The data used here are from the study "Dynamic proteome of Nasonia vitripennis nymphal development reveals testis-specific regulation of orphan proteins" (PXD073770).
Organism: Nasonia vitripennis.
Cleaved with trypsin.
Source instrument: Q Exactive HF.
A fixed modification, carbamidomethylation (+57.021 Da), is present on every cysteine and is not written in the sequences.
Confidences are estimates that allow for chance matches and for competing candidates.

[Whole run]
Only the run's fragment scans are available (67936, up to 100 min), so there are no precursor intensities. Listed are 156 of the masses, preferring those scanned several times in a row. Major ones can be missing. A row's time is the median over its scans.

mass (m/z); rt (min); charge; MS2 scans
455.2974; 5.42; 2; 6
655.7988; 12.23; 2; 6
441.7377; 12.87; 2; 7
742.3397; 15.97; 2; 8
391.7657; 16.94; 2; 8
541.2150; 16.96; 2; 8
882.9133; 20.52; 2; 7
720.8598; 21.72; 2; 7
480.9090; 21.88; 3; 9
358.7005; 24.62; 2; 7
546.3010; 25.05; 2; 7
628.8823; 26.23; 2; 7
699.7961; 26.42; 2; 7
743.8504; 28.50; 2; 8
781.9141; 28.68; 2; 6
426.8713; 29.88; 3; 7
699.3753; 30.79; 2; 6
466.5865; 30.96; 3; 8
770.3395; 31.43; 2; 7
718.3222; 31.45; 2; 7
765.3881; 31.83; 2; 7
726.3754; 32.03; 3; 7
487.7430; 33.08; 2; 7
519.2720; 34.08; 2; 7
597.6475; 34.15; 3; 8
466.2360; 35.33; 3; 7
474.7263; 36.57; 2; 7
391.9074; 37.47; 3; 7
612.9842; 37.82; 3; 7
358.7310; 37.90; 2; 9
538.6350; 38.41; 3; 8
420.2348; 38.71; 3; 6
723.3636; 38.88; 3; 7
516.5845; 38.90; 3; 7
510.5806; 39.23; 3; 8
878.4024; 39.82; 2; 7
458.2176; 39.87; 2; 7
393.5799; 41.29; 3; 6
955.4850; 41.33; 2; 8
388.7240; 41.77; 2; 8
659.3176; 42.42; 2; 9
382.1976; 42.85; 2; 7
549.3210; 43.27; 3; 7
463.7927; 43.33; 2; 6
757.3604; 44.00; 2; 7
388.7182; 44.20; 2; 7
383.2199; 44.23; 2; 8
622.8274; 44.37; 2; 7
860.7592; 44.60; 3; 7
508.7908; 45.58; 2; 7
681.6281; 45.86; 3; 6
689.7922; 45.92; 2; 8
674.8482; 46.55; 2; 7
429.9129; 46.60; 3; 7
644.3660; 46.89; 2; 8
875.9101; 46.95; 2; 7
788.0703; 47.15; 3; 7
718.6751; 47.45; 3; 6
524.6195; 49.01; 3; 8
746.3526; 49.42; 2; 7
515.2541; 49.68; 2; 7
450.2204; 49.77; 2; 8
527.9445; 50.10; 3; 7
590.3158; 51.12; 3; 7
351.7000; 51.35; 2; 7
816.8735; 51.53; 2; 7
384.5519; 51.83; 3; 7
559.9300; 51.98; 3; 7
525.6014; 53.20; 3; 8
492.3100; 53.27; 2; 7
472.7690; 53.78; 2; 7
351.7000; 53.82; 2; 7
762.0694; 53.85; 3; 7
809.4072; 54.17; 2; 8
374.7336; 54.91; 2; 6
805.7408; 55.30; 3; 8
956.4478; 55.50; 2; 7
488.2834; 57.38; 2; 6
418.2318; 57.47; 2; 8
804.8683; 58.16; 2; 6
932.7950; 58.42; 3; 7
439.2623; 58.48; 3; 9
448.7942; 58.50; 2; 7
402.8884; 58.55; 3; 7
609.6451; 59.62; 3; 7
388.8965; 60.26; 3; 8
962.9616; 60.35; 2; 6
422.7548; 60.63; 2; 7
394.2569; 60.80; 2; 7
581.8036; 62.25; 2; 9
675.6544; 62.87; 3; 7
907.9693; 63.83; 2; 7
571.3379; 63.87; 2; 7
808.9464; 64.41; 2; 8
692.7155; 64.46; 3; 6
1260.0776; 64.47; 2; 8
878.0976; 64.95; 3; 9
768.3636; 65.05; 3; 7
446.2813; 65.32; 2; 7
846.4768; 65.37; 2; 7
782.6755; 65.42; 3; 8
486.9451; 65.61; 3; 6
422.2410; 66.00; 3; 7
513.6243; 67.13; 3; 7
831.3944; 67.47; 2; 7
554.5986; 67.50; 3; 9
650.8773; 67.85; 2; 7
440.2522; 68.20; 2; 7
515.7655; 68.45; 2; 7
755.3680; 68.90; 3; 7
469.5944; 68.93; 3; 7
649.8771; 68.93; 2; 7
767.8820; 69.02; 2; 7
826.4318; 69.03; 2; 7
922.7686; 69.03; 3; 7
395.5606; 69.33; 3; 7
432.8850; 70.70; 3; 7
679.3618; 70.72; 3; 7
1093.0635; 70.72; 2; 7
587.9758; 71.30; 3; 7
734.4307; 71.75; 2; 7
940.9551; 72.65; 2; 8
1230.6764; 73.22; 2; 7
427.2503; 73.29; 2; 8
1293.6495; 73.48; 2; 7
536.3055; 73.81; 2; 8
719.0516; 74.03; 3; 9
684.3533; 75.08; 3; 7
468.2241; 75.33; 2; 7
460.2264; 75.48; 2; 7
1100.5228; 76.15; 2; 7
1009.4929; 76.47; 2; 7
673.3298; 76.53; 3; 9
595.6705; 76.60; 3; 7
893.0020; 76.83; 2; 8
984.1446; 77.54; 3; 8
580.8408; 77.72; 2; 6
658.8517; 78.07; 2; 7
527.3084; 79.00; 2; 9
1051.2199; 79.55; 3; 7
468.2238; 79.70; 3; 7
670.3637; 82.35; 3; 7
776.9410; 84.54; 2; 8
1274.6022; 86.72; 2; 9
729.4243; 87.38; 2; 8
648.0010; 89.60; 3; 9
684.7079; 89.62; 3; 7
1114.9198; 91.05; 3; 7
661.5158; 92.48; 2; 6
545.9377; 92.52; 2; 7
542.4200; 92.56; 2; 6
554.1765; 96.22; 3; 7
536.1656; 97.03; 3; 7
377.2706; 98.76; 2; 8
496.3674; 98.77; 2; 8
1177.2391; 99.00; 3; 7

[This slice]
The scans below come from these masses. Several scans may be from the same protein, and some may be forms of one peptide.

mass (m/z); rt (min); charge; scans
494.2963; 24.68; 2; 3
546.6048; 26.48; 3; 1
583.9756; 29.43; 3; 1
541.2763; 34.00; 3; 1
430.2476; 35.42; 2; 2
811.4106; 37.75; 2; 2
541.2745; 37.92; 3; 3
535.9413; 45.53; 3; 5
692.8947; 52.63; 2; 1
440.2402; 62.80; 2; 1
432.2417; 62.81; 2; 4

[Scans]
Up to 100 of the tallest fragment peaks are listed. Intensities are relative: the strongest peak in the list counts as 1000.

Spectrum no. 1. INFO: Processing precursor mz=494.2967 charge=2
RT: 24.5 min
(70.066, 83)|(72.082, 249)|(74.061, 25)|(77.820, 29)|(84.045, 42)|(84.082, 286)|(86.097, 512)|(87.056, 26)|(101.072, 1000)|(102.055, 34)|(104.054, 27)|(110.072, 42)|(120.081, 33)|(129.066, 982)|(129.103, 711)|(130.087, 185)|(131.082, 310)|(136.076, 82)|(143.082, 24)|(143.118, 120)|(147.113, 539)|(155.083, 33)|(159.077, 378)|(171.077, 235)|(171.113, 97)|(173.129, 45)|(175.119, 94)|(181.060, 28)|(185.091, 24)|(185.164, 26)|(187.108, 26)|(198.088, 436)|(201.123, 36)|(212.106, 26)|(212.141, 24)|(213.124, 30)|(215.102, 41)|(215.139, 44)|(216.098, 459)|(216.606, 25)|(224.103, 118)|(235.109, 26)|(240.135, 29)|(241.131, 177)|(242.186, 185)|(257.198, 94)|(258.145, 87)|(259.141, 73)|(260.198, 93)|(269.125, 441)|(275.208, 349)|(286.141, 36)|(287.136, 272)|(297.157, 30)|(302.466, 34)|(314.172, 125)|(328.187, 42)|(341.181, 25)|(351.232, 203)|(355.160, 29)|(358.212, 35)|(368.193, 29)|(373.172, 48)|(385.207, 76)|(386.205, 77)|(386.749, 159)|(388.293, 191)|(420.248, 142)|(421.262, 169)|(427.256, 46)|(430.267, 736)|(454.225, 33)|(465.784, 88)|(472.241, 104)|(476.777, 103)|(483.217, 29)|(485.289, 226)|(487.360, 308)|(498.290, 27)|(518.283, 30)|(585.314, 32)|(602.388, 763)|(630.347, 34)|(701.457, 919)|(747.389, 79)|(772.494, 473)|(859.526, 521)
Plausible peptides: {"GASAVDVLKK": "99%"}
From: Phosphate carrier protein, mitochondrial (A0A7M7GD93)
Annotation: 147.113 (y1), 275.208 (y2), 388.293 (y3), 487.360 (y4), 602.388 (y5), 701.457 (y6), 351.232 (y6++), 772.494 (y7), 386.749 (y7++), 859.526 (y8), 430.267 (y8++), 465.784 (y9++), 129.066 (b2), 216.098 (b3), 287.136 (b4), 386.205 (b5), 129.103 (y1-H2O), 130.087 (y1-NH3), 257.198 (y2-H2O), 421.262 (y8-H2O++), 198.088 (b3-H2O), 269.125 (b4-H2O), 368.193 (b5-H2O), 483.217 (b6-H2O), 101.072 (a2), 259.141 (a4), 485.289 (p-H2O++), 131.082 (internal-AS-CO), 143.118 (internal-AV-CO), 159.077 (internal-AS), 171.113 (internal-AV), 187.108 (internal-VD-CO), 215.102 (internal-VD), 240.135 (internal-SAV-H2O), 242.186 (internal-LK), 258.145 (internal-SAV), 286.141 (internal-AVD), 314.172 (internal-VDV), 328.187 (internal-DVL), 373.172 (internal-SAVD), 385.207 (internal-AVDV), 427.256 (internal-VDVL), 72.082 (imm(V)), 84.082 (imm(K-NH3)), 86.097 (imm(L/I))

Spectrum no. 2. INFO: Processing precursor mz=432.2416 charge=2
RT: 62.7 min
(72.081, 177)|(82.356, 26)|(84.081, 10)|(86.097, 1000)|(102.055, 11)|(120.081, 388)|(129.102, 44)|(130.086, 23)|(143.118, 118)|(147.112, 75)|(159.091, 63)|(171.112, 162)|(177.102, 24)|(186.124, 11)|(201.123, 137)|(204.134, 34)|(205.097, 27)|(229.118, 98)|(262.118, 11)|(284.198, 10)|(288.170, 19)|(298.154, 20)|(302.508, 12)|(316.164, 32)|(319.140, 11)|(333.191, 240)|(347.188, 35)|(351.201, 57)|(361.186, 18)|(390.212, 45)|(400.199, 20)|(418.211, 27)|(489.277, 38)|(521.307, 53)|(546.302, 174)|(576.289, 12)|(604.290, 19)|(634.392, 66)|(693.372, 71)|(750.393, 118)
Plausible peptides: {"LGFGGVWK": "99%"}
From: Phosphate carrier protein, mitochondrial (A0A7M7GD93)
Annotation: 147.112 (y1), 333.191 (y2), 489.277 (y4), 546.302 (y5), 693.372 (y6), 347.188 (y6++), 750.393 (y7), 171.112 (b2), 129.102 (y1-H2O), 130.086 (y1-NH3), 316.164 (y2-NH3), 143.118 (a2), 177.102 (internal-GF-CO), 205.097 (internal-GF), 262.118 (internal-GFG), 319.140 (internal-GFGG), 361.186 (internal-FGGV), 400.199 (internal-GGVW), 72.081 (imm(V)), 84.081 (imm(K-NH3)), 86.097 (imm(L/I)), 120.081 (imm(F)), 159.091 (imm(W))

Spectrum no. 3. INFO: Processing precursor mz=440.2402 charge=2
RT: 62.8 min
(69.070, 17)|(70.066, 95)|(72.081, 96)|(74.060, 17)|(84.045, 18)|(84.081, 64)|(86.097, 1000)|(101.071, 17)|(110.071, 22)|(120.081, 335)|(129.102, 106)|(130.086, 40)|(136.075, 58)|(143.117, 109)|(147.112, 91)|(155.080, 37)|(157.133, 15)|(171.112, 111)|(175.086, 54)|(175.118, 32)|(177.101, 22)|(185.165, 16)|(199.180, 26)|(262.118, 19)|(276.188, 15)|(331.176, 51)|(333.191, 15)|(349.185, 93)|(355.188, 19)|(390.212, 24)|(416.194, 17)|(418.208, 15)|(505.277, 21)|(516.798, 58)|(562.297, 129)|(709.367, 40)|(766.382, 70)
Against scan 2, the neutral mass is about 16.00 Da heavier. The peaks in common include scan 2's b2 and y1. Shifted by that mass, divided by the ion's charge: scan 2's y2 to 349.185, y4 to 505.277, y5 to 562.297, y6 to 709.367, y6++ to 355.188.
Plausible peptides: {"LGFGGVW(ox)K": "75%"}
From: Phosphate carrier protein, mitochondrial (A0A7M7GD93), if the peptide is right
Annotation: 147.112 (y1), 349.185 (y2), 505.277 (y4), 562.297 (y5), 709.367 (y6), 355.188 (y6++), 766.382 (y7), 171.112 (b2), 129.102 (y1-H2O), 130.086 (y1-NH3), 331.176 (y2-H2O), 143.117 (a2), 262.118 (internal-GFG), 416.194 (internal-GGVW(ox)), 72.081 (imm(V)), 84.081 (imm(K-NH3)), 86.097 (imm(L/I)), 120.081 (imm(F))

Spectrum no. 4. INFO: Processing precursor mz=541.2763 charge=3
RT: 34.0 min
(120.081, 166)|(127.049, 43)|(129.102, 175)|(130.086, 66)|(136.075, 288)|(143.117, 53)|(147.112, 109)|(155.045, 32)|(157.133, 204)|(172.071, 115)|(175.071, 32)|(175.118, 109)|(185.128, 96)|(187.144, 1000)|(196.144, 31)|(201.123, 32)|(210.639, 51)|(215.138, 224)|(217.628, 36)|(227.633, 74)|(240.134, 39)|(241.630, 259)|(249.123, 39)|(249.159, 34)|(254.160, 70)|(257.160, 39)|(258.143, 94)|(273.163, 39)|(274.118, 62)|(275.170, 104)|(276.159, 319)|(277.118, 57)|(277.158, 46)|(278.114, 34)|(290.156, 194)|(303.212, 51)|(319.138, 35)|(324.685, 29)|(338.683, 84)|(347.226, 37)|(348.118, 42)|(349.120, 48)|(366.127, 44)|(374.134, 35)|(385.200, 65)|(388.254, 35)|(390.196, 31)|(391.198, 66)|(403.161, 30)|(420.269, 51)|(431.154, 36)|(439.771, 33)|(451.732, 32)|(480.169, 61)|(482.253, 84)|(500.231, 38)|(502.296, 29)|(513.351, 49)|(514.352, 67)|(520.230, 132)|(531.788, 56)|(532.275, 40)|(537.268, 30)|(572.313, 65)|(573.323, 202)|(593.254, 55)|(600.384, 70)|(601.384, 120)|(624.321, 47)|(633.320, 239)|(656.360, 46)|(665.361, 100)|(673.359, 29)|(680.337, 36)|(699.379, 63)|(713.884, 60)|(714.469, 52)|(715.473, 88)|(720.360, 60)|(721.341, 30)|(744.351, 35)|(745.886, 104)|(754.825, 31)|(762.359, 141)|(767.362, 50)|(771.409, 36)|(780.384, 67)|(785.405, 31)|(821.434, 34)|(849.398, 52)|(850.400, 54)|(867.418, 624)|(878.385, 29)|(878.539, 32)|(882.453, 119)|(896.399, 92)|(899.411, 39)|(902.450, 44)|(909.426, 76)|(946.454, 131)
Plausible peptides: {"MPRPPPPEM(ox)PESLK": "99%"}
From: Phosphate carrier protein, mitochondrial (A0A7M7GD93)
Annotation: 147.112 (y1), 347.226 (y3), 573.323 (y5), 720.360 (y6), 849.398 (y7), 946.454 (y8), 745.886 (y13++), 385.200 (b3), 482.253 (b4), 241.630 (b4++), 290.156 (b5++), 338.683 (b6++), 902.450 (b8), 451.732 (b8++), 129.102 (y1-H2O), 130.086 (y1-NH3), 656.360 (y6-CH4SO), 785.405 (y7-CH4SO), 882.453 (y8-CH4SO), 713.884 (y13-CH4SO++), 850.400 (y7 isotope)

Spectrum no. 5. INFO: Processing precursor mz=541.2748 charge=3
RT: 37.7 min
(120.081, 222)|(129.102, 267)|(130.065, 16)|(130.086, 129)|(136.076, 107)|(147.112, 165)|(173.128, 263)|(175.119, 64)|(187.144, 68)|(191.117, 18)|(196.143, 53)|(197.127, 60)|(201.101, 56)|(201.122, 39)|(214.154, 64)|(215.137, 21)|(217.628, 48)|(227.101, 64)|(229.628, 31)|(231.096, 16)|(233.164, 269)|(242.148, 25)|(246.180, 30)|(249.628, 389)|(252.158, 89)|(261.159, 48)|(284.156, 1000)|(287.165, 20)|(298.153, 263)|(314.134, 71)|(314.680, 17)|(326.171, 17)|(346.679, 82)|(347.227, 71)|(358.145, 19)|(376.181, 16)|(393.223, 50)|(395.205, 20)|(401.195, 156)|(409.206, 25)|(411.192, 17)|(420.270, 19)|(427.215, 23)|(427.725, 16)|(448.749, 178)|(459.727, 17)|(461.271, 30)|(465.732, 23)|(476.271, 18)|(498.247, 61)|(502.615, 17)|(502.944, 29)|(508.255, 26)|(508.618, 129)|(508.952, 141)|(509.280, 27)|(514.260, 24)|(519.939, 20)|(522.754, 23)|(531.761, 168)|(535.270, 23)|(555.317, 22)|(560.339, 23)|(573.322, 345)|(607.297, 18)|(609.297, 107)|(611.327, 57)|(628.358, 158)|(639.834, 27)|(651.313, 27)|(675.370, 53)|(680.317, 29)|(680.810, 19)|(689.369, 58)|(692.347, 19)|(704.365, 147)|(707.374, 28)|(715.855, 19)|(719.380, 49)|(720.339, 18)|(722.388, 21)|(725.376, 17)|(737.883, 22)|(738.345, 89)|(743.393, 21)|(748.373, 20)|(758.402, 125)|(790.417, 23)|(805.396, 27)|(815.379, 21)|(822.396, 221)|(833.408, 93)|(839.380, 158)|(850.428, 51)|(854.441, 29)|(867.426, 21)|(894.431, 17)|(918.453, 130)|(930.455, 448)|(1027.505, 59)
Same precursor as scan 4, but 4 min later. A modification may sit on another residue here, which would move the fragments between the two sites. Recurring here: that scan's y1, y3 and y5.
Plausible peptides: {"M(ox)PRPPPPEMPESLK": "99%"}
From: Phosphate carrier protein, mitochondrial (A0A7M7GD93)
Annotation: 147.112 (y1), 347.227 (y3), 476.271 (y4), 573.322 (y5), 287.165 (y5++), 704.365 (y6), 833.408 (y7), 930.455 (y8), 465.732 (y8++), 1027.505 (y9), 514.260 (y9++), 689.369 (y12++), 737.883 (y13++), 401.195 (b3), 201.101 (b3++), 498.247 (b4), 249.628 (b4++), 298.153 (b5++), 692.347 (b6), 346.679 (b6++), 395.205 (b7++), 918.453 (b8), 459.727 (b8++), 738.345 (b13++), 129.102 (y1-H2O), 130.086 (y1-NH3), 555.317 (y5-H2O), 628.358 (b6-CH4SO), 519.939 (p-CH4SO+++), 535.270 (p-H2O+++), 314.134 (internal-PES), 427.215 (internal-PESL)

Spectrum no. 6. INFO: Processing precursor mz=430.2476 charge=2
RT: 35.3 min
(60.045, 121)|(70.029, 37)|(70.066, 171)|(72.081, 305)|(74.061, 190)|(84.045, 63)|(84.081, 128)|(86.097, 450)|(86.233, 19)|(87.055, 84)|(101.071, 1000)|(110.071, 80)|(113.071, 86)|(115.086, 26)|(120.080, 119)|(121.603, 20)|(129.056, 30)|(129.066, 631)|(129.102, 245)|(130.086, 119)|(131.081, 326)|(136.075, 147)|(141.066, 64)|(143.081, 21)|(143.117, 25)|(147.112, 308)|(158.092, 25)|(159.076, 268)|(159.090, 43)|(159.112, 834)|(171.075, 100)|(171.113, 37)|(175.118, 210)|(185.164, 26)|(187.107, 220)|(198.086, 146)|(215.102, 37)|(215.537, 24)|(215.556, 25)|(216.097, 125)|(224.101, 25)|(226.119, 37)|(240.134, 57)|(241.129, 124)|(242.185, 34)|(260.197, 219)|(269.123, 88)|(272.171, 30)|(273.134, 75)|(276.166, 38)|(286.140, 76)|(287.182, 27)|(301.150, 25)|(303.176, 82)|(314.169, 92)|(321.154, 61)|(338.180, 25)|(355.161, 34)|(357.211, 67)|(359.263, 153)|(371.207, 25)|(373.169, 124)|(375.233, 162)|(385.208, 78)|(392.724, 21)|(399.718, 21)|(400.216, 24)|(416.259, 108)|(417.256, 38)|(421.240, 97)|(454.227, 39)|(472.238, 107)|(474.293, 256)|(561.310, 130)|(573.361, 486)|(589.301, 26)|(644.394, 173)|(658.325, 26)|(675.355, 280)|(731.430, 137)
Against scan 1, this peptide measures about 128.10 Da lighter. Shared peaks include scan 1's b2, b3 and y1. Shifted by that mass, divided by the ion's charge: that scan's y3 to 260.197 (y2 here), y4 to 359.263 (y3 here), y5 to 474.293 (y4 here), y6 to 573.361 (y5 here), y6++ to 287.182 (y5++ here).
Plausible peptides: {"GASAVDVLK": "99%"}
From: Phosphate carrier protein, mitochondrial (A0A7M7GD93)
Annotation: 147.112 (y1), 260.197 (y2), 359.263 (y3), 474.293 (y4), 573.361 (y5), 287.182 (y5++), 644.394 (y6), 731.430 (y7), 129.066 (b2), 216.097 (b3), 129.102 (y1-H2O), 130.086 (y1-NH3), 242.185 (y2-H2O), 357.211 (y7-H2O++), 392.724 (y8-H2O++), 198.086 (b3-H2O), 269.123 (b4-H2O), 101.071 (a2), 421.240 (p-H2O++), 131.081 (internal-AS-CO), 141.066 (internal-AS-H2O), 143.117 (internal-AV-CO), 159.076 (internal-AS), 171.113 (internal-AV), 215.102 (internal-VD), 286.140 (internal-AVD), 314.169 (internal-VDV), 373.169 (internal-SAVD), 385.208 (internal-AVDV), 60.045 (imm(S)), 72.081 (imm(V)), 84.081 (imm(K-NH3)), 86.097 (imm(L/I))
Further peaks fit a co-eluting peptide: SVNWVTR, charge 2, m/z 431.23; its peaks: 175.118 (y1), 187.107 (b2), 276.166 (y2), 301.150 (b3), 375.233 (y3), 561.310 (y4), 675.355 (y5)

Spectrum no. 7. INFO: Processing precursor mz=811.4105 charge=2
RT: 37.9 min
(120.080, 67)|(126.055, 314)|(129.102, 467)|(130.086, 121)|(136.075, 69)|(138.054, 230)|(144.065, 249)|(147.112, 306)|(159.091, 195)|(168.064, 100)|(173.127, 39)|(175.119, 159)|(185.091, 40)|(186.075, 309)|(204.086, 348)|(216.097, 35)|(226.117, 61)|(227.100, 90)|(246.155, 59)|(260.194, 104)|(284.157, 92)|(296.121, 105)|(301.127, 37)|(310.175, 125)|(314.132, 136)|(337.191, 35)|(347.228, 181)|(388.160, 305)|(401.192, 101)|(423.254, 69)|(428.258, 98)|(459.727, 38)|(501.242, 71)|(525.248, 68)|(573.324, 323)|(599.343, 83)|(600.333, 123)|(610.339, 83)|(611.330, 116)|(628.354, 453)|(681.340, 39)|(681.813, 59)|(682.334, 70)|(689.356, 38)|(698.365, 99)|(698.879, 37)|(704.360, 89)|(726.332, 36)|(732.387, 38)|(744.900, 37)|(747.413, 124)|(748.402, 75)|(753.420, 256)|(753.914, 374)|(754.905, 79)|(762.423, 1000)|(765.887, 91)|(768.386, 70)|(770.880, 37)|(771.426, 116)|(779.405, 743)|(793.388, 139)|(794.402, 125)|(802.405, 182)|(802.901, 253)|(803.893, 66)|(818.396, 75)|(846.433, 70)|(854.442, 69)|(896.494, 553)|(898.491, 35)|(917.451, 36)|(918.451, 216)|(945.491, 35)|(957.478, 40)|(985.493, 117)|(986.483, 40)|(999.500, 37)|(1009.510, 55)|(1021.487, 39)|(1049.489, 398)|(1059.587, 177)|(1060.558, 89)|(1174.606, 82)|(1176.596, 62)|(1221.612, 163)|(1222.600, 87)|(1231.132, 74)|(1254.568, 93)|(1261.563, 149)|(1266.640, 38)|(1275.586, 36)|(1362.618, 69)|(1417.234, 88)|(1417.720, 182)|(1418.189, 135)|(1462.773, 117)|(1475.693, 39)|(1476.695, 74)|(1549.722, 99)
The same neutral mass as scan 4, at another charge, but 4 min later. A modification may sit on another residue here, which would move the fragments between the two sites. Recurring here: that scan's y1, y3 and y5.
Plausible peptides: {"M(ox)PRPPPPEMPESLK": "99%"}
From: Phosphate carrier protein, mitochondrial (A0A7M7GD93)
Annotation: 147.112 (y1), 260.194 (y2), 347.228 (y3), 573.324 (y5), 704.360 (y6), 1221.612 (y11), 689.356 (y12++), 401.192 (b3), 918.451 (b8), 459.727 (b8++), 1049.489 (b9), 525.248 (b9++), 1275.586 (b11), 1362.618 (b12), 681.813 (b12++), 1475.693 (b13), 129.102 (y1-H2O), 130.086 (y1-NH3), 1009.510 (y9-H2O), 628.354 (b6-CH4SO), 985.493 (b9-CH4SO), 1021.487 (a9), 779.405 (p-CH4SO++), 802.405 (p-H2O++), 802.901 (p-NH3++), 296.121 (internal-PES-H2O), 314.132 (internal-PES)

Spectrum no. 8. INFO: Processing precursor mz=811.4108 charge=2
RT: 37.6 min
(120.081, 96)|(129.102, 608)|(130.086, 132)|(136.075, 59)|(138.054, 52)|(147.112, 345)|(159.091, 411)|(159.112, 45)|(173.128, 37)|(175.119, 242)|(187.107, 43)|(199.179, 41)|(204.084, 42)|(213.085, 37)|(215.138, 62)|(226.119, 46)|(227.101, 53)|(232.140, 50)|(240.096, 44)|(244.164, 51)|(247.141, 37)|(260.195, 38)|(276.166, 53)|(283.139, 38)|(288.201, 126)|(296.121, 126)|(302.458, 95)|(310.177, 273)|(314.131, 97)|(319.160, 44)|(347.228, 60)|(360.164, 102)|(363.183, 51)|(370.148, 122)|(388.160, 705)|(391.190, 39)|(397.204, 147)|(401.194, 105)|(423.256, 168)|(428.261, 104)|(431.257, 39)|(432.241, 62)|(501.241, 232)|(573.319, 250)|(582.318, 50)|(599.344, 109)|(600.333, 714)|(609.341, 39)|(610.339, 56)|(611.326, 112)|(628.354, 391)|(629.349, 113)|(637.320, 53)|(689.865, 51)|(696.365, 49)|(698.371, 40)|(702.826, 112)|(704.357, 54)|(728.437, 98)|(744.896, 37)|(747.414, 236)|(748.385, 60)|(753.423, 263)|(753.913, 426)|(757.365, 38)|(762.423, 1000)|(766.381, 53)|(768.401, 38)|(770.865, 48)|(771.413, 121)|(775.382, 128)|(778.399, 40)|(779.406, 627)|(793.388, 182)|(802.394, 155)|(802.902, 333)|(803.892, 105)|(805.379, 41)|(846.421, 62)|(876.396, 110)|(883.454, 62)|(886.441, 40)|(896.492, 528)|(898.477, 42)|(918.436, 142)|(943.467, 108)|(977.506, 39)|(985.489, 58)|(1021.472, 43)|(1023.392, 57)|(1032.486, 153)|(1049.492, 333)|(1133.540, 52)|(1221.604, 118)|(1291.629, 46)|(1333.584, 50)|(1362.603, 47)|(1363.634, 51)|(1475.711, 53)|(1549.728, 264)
The same neutral mass as scan 4, at another charge, but 4 min later. A modification may sit on another residue here, which would move the fragments between the two sites. The peaks in common include that scan's y1, y3 and y5.
Plausible peptides: {"M(ox)PRPPPPEMPESLK": "90%"}
From: Phosphate carrier protein, mitochondrial (A0A7M7GD93)
Annotation: 147.112 (y1), 260.195 (y2), 347.228 (y3), 573.319 (y5), 704.357 (y6), 1221.604 (y11), 401.194 (b3), 918.436 (b8), 1049.492 (b9), 1362.603 (b12), 1475.711 (b13), 129.102 (y1-H2O), 130.086 (y1-NH3), 628.354 (b6-CH4SO), 985.489 (b9-CH4SO), 779.406 (p-CH4SO++), 802.394 (p-H2O++)

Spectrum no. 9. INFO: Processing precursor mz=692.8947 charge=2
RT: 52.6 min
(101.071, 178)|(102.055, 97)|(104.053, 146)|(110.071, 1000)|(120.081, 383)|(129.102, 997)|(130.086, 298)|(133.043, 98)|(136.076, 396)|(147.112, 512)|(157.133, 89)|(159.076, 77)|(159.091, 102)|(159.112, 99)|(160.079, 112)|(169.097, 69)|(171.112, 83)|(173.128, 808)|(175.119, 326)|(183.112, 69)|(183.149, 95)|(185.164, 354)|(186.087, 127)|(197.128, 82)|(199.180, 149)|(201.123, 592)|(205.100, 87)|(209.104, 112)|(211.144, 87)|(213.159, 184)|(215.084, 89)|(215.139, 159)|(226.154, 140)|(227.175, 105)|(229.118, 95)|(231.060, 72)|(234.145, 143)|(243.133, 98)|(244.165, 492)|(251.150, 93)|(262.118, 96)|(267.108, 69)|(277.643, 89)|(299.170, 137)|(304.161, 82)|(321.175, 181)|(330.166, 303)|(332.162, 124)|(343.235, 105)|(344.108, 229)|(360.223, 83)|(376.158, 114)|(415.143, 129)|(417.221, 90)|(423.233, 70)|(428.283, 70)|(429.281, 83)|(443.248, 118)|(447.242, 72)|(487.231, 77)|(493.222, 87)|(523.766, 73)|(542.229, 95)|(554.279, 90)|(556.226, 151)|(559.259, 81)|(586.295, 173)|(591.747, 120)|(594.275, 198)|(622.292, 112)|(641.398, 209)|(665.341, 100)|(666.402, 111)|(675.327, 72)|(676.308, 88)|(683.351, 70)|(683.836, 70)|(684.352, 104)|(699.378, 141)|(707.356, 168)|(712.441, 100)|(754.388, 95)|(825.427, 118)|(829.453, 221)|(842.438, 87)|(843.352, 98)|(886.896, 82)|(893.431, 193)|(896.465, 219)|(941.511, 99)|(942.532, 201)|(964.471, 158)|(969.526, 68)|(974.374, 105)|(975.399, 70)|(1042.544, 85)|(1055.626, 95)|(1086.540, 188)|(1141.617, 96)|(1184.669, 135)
Plausible peptides: {"TVELLYSHVVPK": "99%"}
From: Phosphate carrier protein, mitochondrial (A0A7M7GD93)
Annotation: 147.112 (y1), 244.165 (y2), 343.235 (y3), 666.402 (y6), 829.453 (y7), 942.532 (y8), 1055.626 (y9), 1184.669 (y10), 201.123 (b2), 330.166 (b3), 443.248 (b4), 1042.544 (b9), 1141.617 (b10), 129.102 (y1-H2O), 130.086 (y1-NH3), 226.154 (y2-H2O), 183.112 (b2-H2O), 173.128 (a2), 423.233 (internal-SHVV), 487.231 (internal-YSHV), 102.055 (imm(E)), 110.071 (imm(H)), 136.076 (imm(Y))

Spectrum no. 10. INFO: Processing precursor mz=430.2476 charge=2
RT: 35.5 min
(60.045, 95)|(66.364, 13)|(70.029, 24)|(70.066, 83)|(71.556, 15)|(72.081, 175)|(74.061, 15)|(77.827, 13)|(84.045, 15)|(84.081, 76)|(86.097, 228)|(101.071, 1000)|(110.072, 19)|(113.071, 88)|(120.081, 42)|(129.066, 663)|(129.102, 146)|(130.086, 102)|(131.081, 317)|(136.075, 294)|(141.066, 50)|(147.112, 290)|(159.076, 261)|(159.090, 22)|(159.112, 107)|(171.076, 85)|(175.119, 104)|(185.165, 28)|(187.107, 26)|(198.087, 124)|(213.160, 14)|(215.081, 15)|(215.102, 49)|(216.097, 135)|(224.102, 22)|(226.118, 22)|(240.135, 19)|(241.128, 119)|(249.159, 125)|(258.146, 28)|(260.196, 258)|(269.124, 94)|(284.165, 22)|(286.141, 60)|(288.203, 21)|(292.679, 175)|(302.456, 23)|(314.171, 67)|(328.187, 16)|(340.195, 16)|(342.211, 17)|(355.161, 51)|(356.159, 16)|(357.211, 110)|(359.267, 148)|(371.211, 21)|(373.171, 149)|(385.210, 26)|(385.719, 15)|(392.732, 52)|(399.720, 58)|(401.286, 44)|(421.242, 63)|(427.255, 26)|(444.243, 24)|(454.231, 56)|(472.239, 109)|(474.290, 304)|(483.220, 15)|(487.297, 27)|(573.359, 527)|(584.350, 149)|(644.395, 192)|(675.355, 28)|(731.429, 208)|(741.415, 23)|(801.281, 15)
Same precursor as scan 6 and at about the same time. Recurring here: that scan's b3, y1, y2, y3, y4, y5, y6 and y7.
Plausible peptides: {"GASAVDVLK": "99%"}
From: Phosphate carrier protein, mitochondrial (A0A7M7GD93)
Annotation: 147.112 (y1), 260.196 (y2), 359.267 (y3), 474.290 (y4), 573.359 (y5), 644.395 (y6), 731.429 (y7), 129.066 (b2), 216.097 (b3), 129.102 (y1-H2O), 130.086 (y1-NH3), 357.211 (y7-H2O++), 392.732 (y8-H2O++), 198.087 (b3-H2O), 269.124 (b4-H2O), 483.220 (b6-H2O), 101.071 (a2), 421.242 (p-H2O++), 131.081 (internal-AS-CO), 141.066 (internal-AS-H2O), 159.076 (internal-AS), 185.165 (internal-VL-CO), 187.107 (internal-VD-CO), 213.160 (internal-VL), 215.102 (internal-VD), 240.135 (internal-SAV-H2O), 258.146 (internal-SAV), 286.141 (internal-AVD), 314.171 (internal-VDV), 328.187 (internal-DVL), 373.171 (internal-SAVD), 385.210 (internal-AVDV), 427.255 (internal-VDVL), 60.045 (imm(S)), 72.081 (imm(V)), 84.081 (imm(K-NH3)), 86.097 (imm(L/I))

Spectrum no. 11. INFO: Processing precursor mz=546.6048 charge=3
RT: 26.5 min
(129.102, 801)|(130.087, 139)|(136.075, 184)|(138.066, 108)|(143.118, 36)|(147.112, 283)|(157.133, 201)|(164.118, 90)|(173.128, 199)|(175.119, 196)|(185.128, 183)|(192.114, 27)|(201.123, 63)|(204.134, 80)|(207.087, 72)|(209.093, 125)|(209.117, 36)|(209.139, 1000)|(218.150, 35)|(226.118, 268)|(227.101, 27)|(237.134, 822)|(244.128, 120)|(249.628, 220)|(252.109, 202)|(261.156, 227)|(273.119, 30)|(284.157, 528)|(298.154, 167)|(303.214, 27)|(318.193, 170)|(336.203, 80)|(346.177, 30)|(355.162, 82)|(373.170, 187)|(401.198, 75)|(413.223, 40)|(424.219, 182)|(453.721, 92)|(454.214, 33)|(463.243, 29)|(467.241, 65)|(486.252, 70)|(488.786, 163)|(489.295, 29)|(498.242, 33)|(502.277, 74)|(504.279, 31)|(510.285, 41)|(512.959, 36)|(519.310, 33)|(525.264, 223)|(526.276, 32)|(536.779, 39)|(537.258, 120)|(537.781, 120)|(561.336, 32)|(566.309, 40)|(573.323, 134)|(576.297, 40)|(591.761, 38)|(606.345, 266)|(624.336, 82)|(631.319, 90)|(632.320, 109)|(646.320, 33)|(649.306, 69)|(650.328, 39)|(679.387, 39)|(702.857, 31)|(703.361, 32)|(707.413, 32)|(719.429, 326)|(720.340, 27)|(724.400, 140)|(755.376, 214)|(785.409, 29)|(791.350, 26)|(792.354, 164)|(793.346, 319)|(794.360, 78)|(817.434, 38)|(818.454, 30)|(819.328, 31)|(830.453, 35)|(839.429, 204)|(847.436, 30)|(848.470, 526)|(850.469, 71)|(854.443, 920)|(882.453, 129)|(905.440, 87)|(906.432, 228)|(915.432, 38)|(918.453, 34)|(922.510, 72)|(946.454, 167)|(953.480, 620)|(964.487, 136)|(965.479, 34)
Against scan 4, the neutral mass is about 15.99 Da heavier. The peaks in common include that scan's y1, y5 and y8. Moved by the same mass, divided by the ion's charge: scan 4's b4++ to 249.628, b5++ to 298.154, b8 to 918.453.
Plausible peptides: {"M(ox)PRPPPPEM(ox)PESLK": "90%"}
From: Phosphate carrier protein, mitochondrial (A0A7M7GD93)
Annotation: 147.112 (y1), 573.323 (y5), 946.454 (y8), 401.198 (b3), 249.628 (b4++), 298.154 (b5++), 918.453 (b8), 129.102 (y1-H2O), 130.087 (y1-NH3), 882.453 (y8-CH4SO)
Further peaks fit a co-eluting peptide: HVVMVTYGGK, charge 2, m/z 545.79; its peaks: 204.134 (y2), 237.134 (b2), 261.156 (y3), 336.203 (b3), 424.219 (y4), 467.241 (b4), 525.264 (y5), 566.309 (b5), 624.336 (y6), 755.376 (y7), 854.443 (y8)

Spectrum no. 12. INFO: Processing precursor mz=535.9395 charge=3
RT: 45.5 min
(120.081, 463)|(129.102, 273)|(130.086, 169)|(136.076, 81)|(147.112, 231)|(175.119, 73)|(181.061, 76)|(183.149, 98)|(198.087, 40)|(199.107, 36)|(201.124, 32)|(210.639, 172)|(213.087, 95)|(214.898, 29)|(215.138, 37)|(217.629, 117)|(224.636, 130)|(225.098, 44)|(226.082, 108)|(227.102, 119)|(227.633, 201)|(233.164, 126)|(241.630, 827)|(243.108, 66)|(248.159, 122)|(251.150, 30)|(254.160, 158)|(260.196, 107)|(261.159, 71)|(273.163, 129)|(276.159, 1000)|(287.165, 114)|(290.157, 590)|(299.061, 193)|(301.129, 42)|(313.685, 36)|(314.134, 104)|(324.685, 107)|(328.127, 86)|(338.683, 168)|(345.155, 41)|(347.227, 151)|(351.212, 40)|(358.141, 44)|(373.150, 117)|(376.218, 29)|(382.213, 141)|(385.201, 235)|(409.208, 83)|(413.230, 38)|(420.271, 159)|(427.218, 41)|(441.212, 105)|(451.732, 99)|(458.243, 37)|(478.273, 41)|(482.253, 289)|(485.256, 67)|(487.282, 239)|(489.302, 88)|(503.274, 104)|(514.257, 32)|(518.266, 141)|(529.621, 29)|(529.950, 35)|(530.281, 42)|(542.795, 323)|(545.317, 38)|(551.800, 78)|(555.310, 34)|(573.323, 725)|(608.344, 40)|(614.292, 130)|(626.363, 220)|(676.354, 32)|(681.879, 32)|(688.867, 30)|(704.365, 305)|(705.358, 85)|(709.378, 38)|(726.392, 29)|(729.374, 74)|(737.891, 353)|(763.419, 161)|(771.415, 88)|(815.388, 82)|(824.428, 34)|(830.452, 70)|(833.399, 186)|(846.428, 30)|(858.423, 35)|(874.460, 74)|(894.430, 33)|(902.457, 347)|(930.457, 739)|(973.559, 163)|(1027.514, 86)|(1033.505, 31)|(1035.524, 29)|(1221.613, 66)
Compared with scan 5, the neutral mass is about 16.01 Da lighter. Shared peaks include scan 5's y5, y5++, y6, y7, y8, y9, y9++ and y13++. Shifted by that mass, divided by the ion's charge: that scan's b4 to 482.253, b4++ to 241.630, b5++ to 290.157, b6 to 676.354, b6++ to 338.683.
Plausible peptides: {"MPRPPPPEMPESLK": "90%"}
From: Phosphate carrier protein, mitochondrial (A0A7M7GD93)
Annotation: 147.112 (y1), 260.196 (y2), 347.227 (y3), 573.323 (y5), 287.165 (y5++), 704.365 (y6), 833.399 (y7), 930.457 (y8), 1027.514 (y9), 514.257 (y9++), 1221.613 (y11), 737.891 (y13++), 385.201 (b3), 482.253 (b4), 241.630 (b4++), 290.157 (b5++), 676.354 (b6), 338.683 (b6++), 902.457 (b8), 451.732 (b8++), 1033.505 (b9), 129.102 (y1-H2O), 130.086 (y1-NH3), 555.310 (y5-H2O), 815.388 (y7-H2O), 729.374 (y13-NH3++), 874.460 (a8), 199.107 (internal-PE-CO), 201.124 (internal-SL), 227.102 (internal-PE), 254.160 (internal-PR), 314.134 (internal-PES), 351.212 (internal-PRP), 358.141 (internal-PEM), 427.218 (internal-PESL), 545.317 (internal-PRPPP)

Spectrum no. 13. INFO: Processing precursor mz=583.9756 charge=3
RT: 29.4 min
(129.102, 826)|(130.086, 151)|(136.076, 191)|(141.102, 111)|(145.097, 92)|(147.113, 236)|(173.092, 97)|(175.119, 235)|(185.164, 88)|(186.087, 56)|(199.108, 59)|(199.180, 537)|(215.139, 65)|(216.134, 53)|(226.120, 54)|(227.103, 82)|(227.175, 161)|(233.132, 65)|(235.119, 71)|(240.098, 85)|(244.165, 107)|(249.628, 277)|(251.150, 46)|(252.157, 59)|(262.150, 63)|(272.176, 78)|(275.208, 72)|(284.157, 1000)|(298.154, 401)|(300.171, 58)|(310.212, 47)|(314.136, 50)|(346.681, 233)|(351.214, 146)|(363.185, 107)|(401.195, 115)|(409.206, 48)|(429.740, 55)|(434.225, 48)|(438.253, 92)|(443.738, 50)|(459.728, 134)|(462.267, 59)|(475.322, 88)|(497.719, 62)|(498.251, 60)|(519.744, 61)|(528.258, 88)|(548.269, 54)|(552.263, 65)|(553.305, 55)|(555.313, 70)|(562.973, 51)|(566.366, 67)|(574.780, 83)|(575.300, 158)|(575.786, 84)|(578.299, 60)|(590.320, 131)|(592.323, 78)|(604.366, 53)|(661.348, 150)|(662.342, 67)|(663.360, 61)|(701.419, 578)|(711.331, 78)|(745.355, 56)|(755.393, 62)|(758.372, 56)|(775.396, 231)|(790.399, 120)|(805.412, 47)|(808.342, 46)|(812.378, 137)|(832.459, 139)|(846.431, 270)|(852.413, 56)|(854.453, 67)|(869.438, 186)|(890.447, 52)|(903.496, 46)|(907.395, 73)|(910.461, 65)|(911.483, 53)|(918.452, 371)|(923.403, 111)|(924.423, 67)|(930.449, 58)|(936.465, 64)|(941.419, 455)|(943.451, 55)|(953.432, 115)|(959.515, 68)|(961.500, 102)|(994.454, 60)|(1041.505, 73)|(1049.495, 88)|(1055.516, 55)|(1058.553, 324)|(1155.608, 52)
Relative to scan 11, this peptide measures about 112.11 Da heavier. Recurring here: scan 11's b3, b4++, b5++, b8 and y1. Shifted by that mass: scan 11's y8 to 1058.553 (y9 here).
Plausible peptides: {"M(ox)PRPPPPEMPESLKK": "90%"}
From: Phosphate carrier protein, mitochondrial (A0A7M7GD93)
Annotation: 147.113 (y1), 275.208 (y2), 475.322 (y4), 604.366 (y5), 701.419 (y6), 351.214 (y6++), 832.459 (y7), 961.500 (y8), 1058.553 (y9), 1155.608 (y10), 401.195 (b3), 498.251 (b4), 249.628 (b4++), 298.154 (b5++), 346.681 (b6++), 918.452 (b8), 459.728 (b8++), 1049.495 (b9), 129.102 (y1-H2O), 130.086 (y1-NH3), 854.453 (b8-CH4SO), 314.136 (internal-PES), 555.313 (internal-PESLK)
Further peaks fit a co-eluting peptide: LIETYNTEGK, charge 2, m/z 584.30; its peaks: 227.175 (b2), 434.225 (y4), 548.269 (y5), 711.331 (y6), 812.378 (y7), 941.419 (y8)

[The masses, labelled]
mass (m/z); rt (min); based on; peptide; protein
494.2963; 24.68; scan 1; GASAVDVLKK; Phosphate carrier protein, mitochondrial (A0A7M7GD93)
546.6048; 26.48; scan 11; M(ox)PRPPPPEM(ox)PESLK; Phosphate carrier protein, mitochondrial (A0A7M7GD93)
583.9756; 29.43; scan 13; M(ox)PRPPPPEMPESLKK; Phosphate carrier protein, mitochondrial (A0A7M7GD93)
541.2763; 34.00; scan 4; MPRPPPPEM(ox)PESLK; Phosphate carrier protein, mitochondrial (A0A7M7GD93)
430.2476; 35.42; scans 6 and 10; GASAVDVLK; Phosphate carrier protein, mitochondrial (A0A7M7GD93)
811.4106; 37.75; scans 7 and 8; M(ox)PRPPPPEMPESLK; Phosphate carrier protein, mitochondrial (A0A7M7GD93)
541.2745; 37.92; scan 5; M(ox)PRPPPPEMPESLK; Phosphate carrier protein, mitochondrial (A0A7M7GD93)
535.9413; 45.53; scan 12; MPRPPPPEMPESLK; Phosphate carrier protein, mitochondrial (A0A7M7GD93)
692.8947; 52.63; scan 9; TVELLYSHVVPK; Phosphate carrier protein, mitochondrial (A0A7M7GD93)
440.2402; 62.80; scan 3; LGFGGVW(ox)K (uncertain); Phosphate carrier protein, mitochondrial (A0A7M7GD93), if the peptide is right
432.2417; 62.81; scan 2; LGFGGVWK; Phosphate carrier protein, mitochondrial (A0A7M7GD93)

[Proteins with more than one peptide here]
- Scans 1, 2, 4, 5, 6, 7, 8, 9, 10, 11, 12 and 13: 6 peptides of Phosphate carrier protein, mitochondrial (A0A7M7GD93). These scans cover residues 216-227, 271-288 and 317-331 of its 336 residues. Scan 3 may belong here too.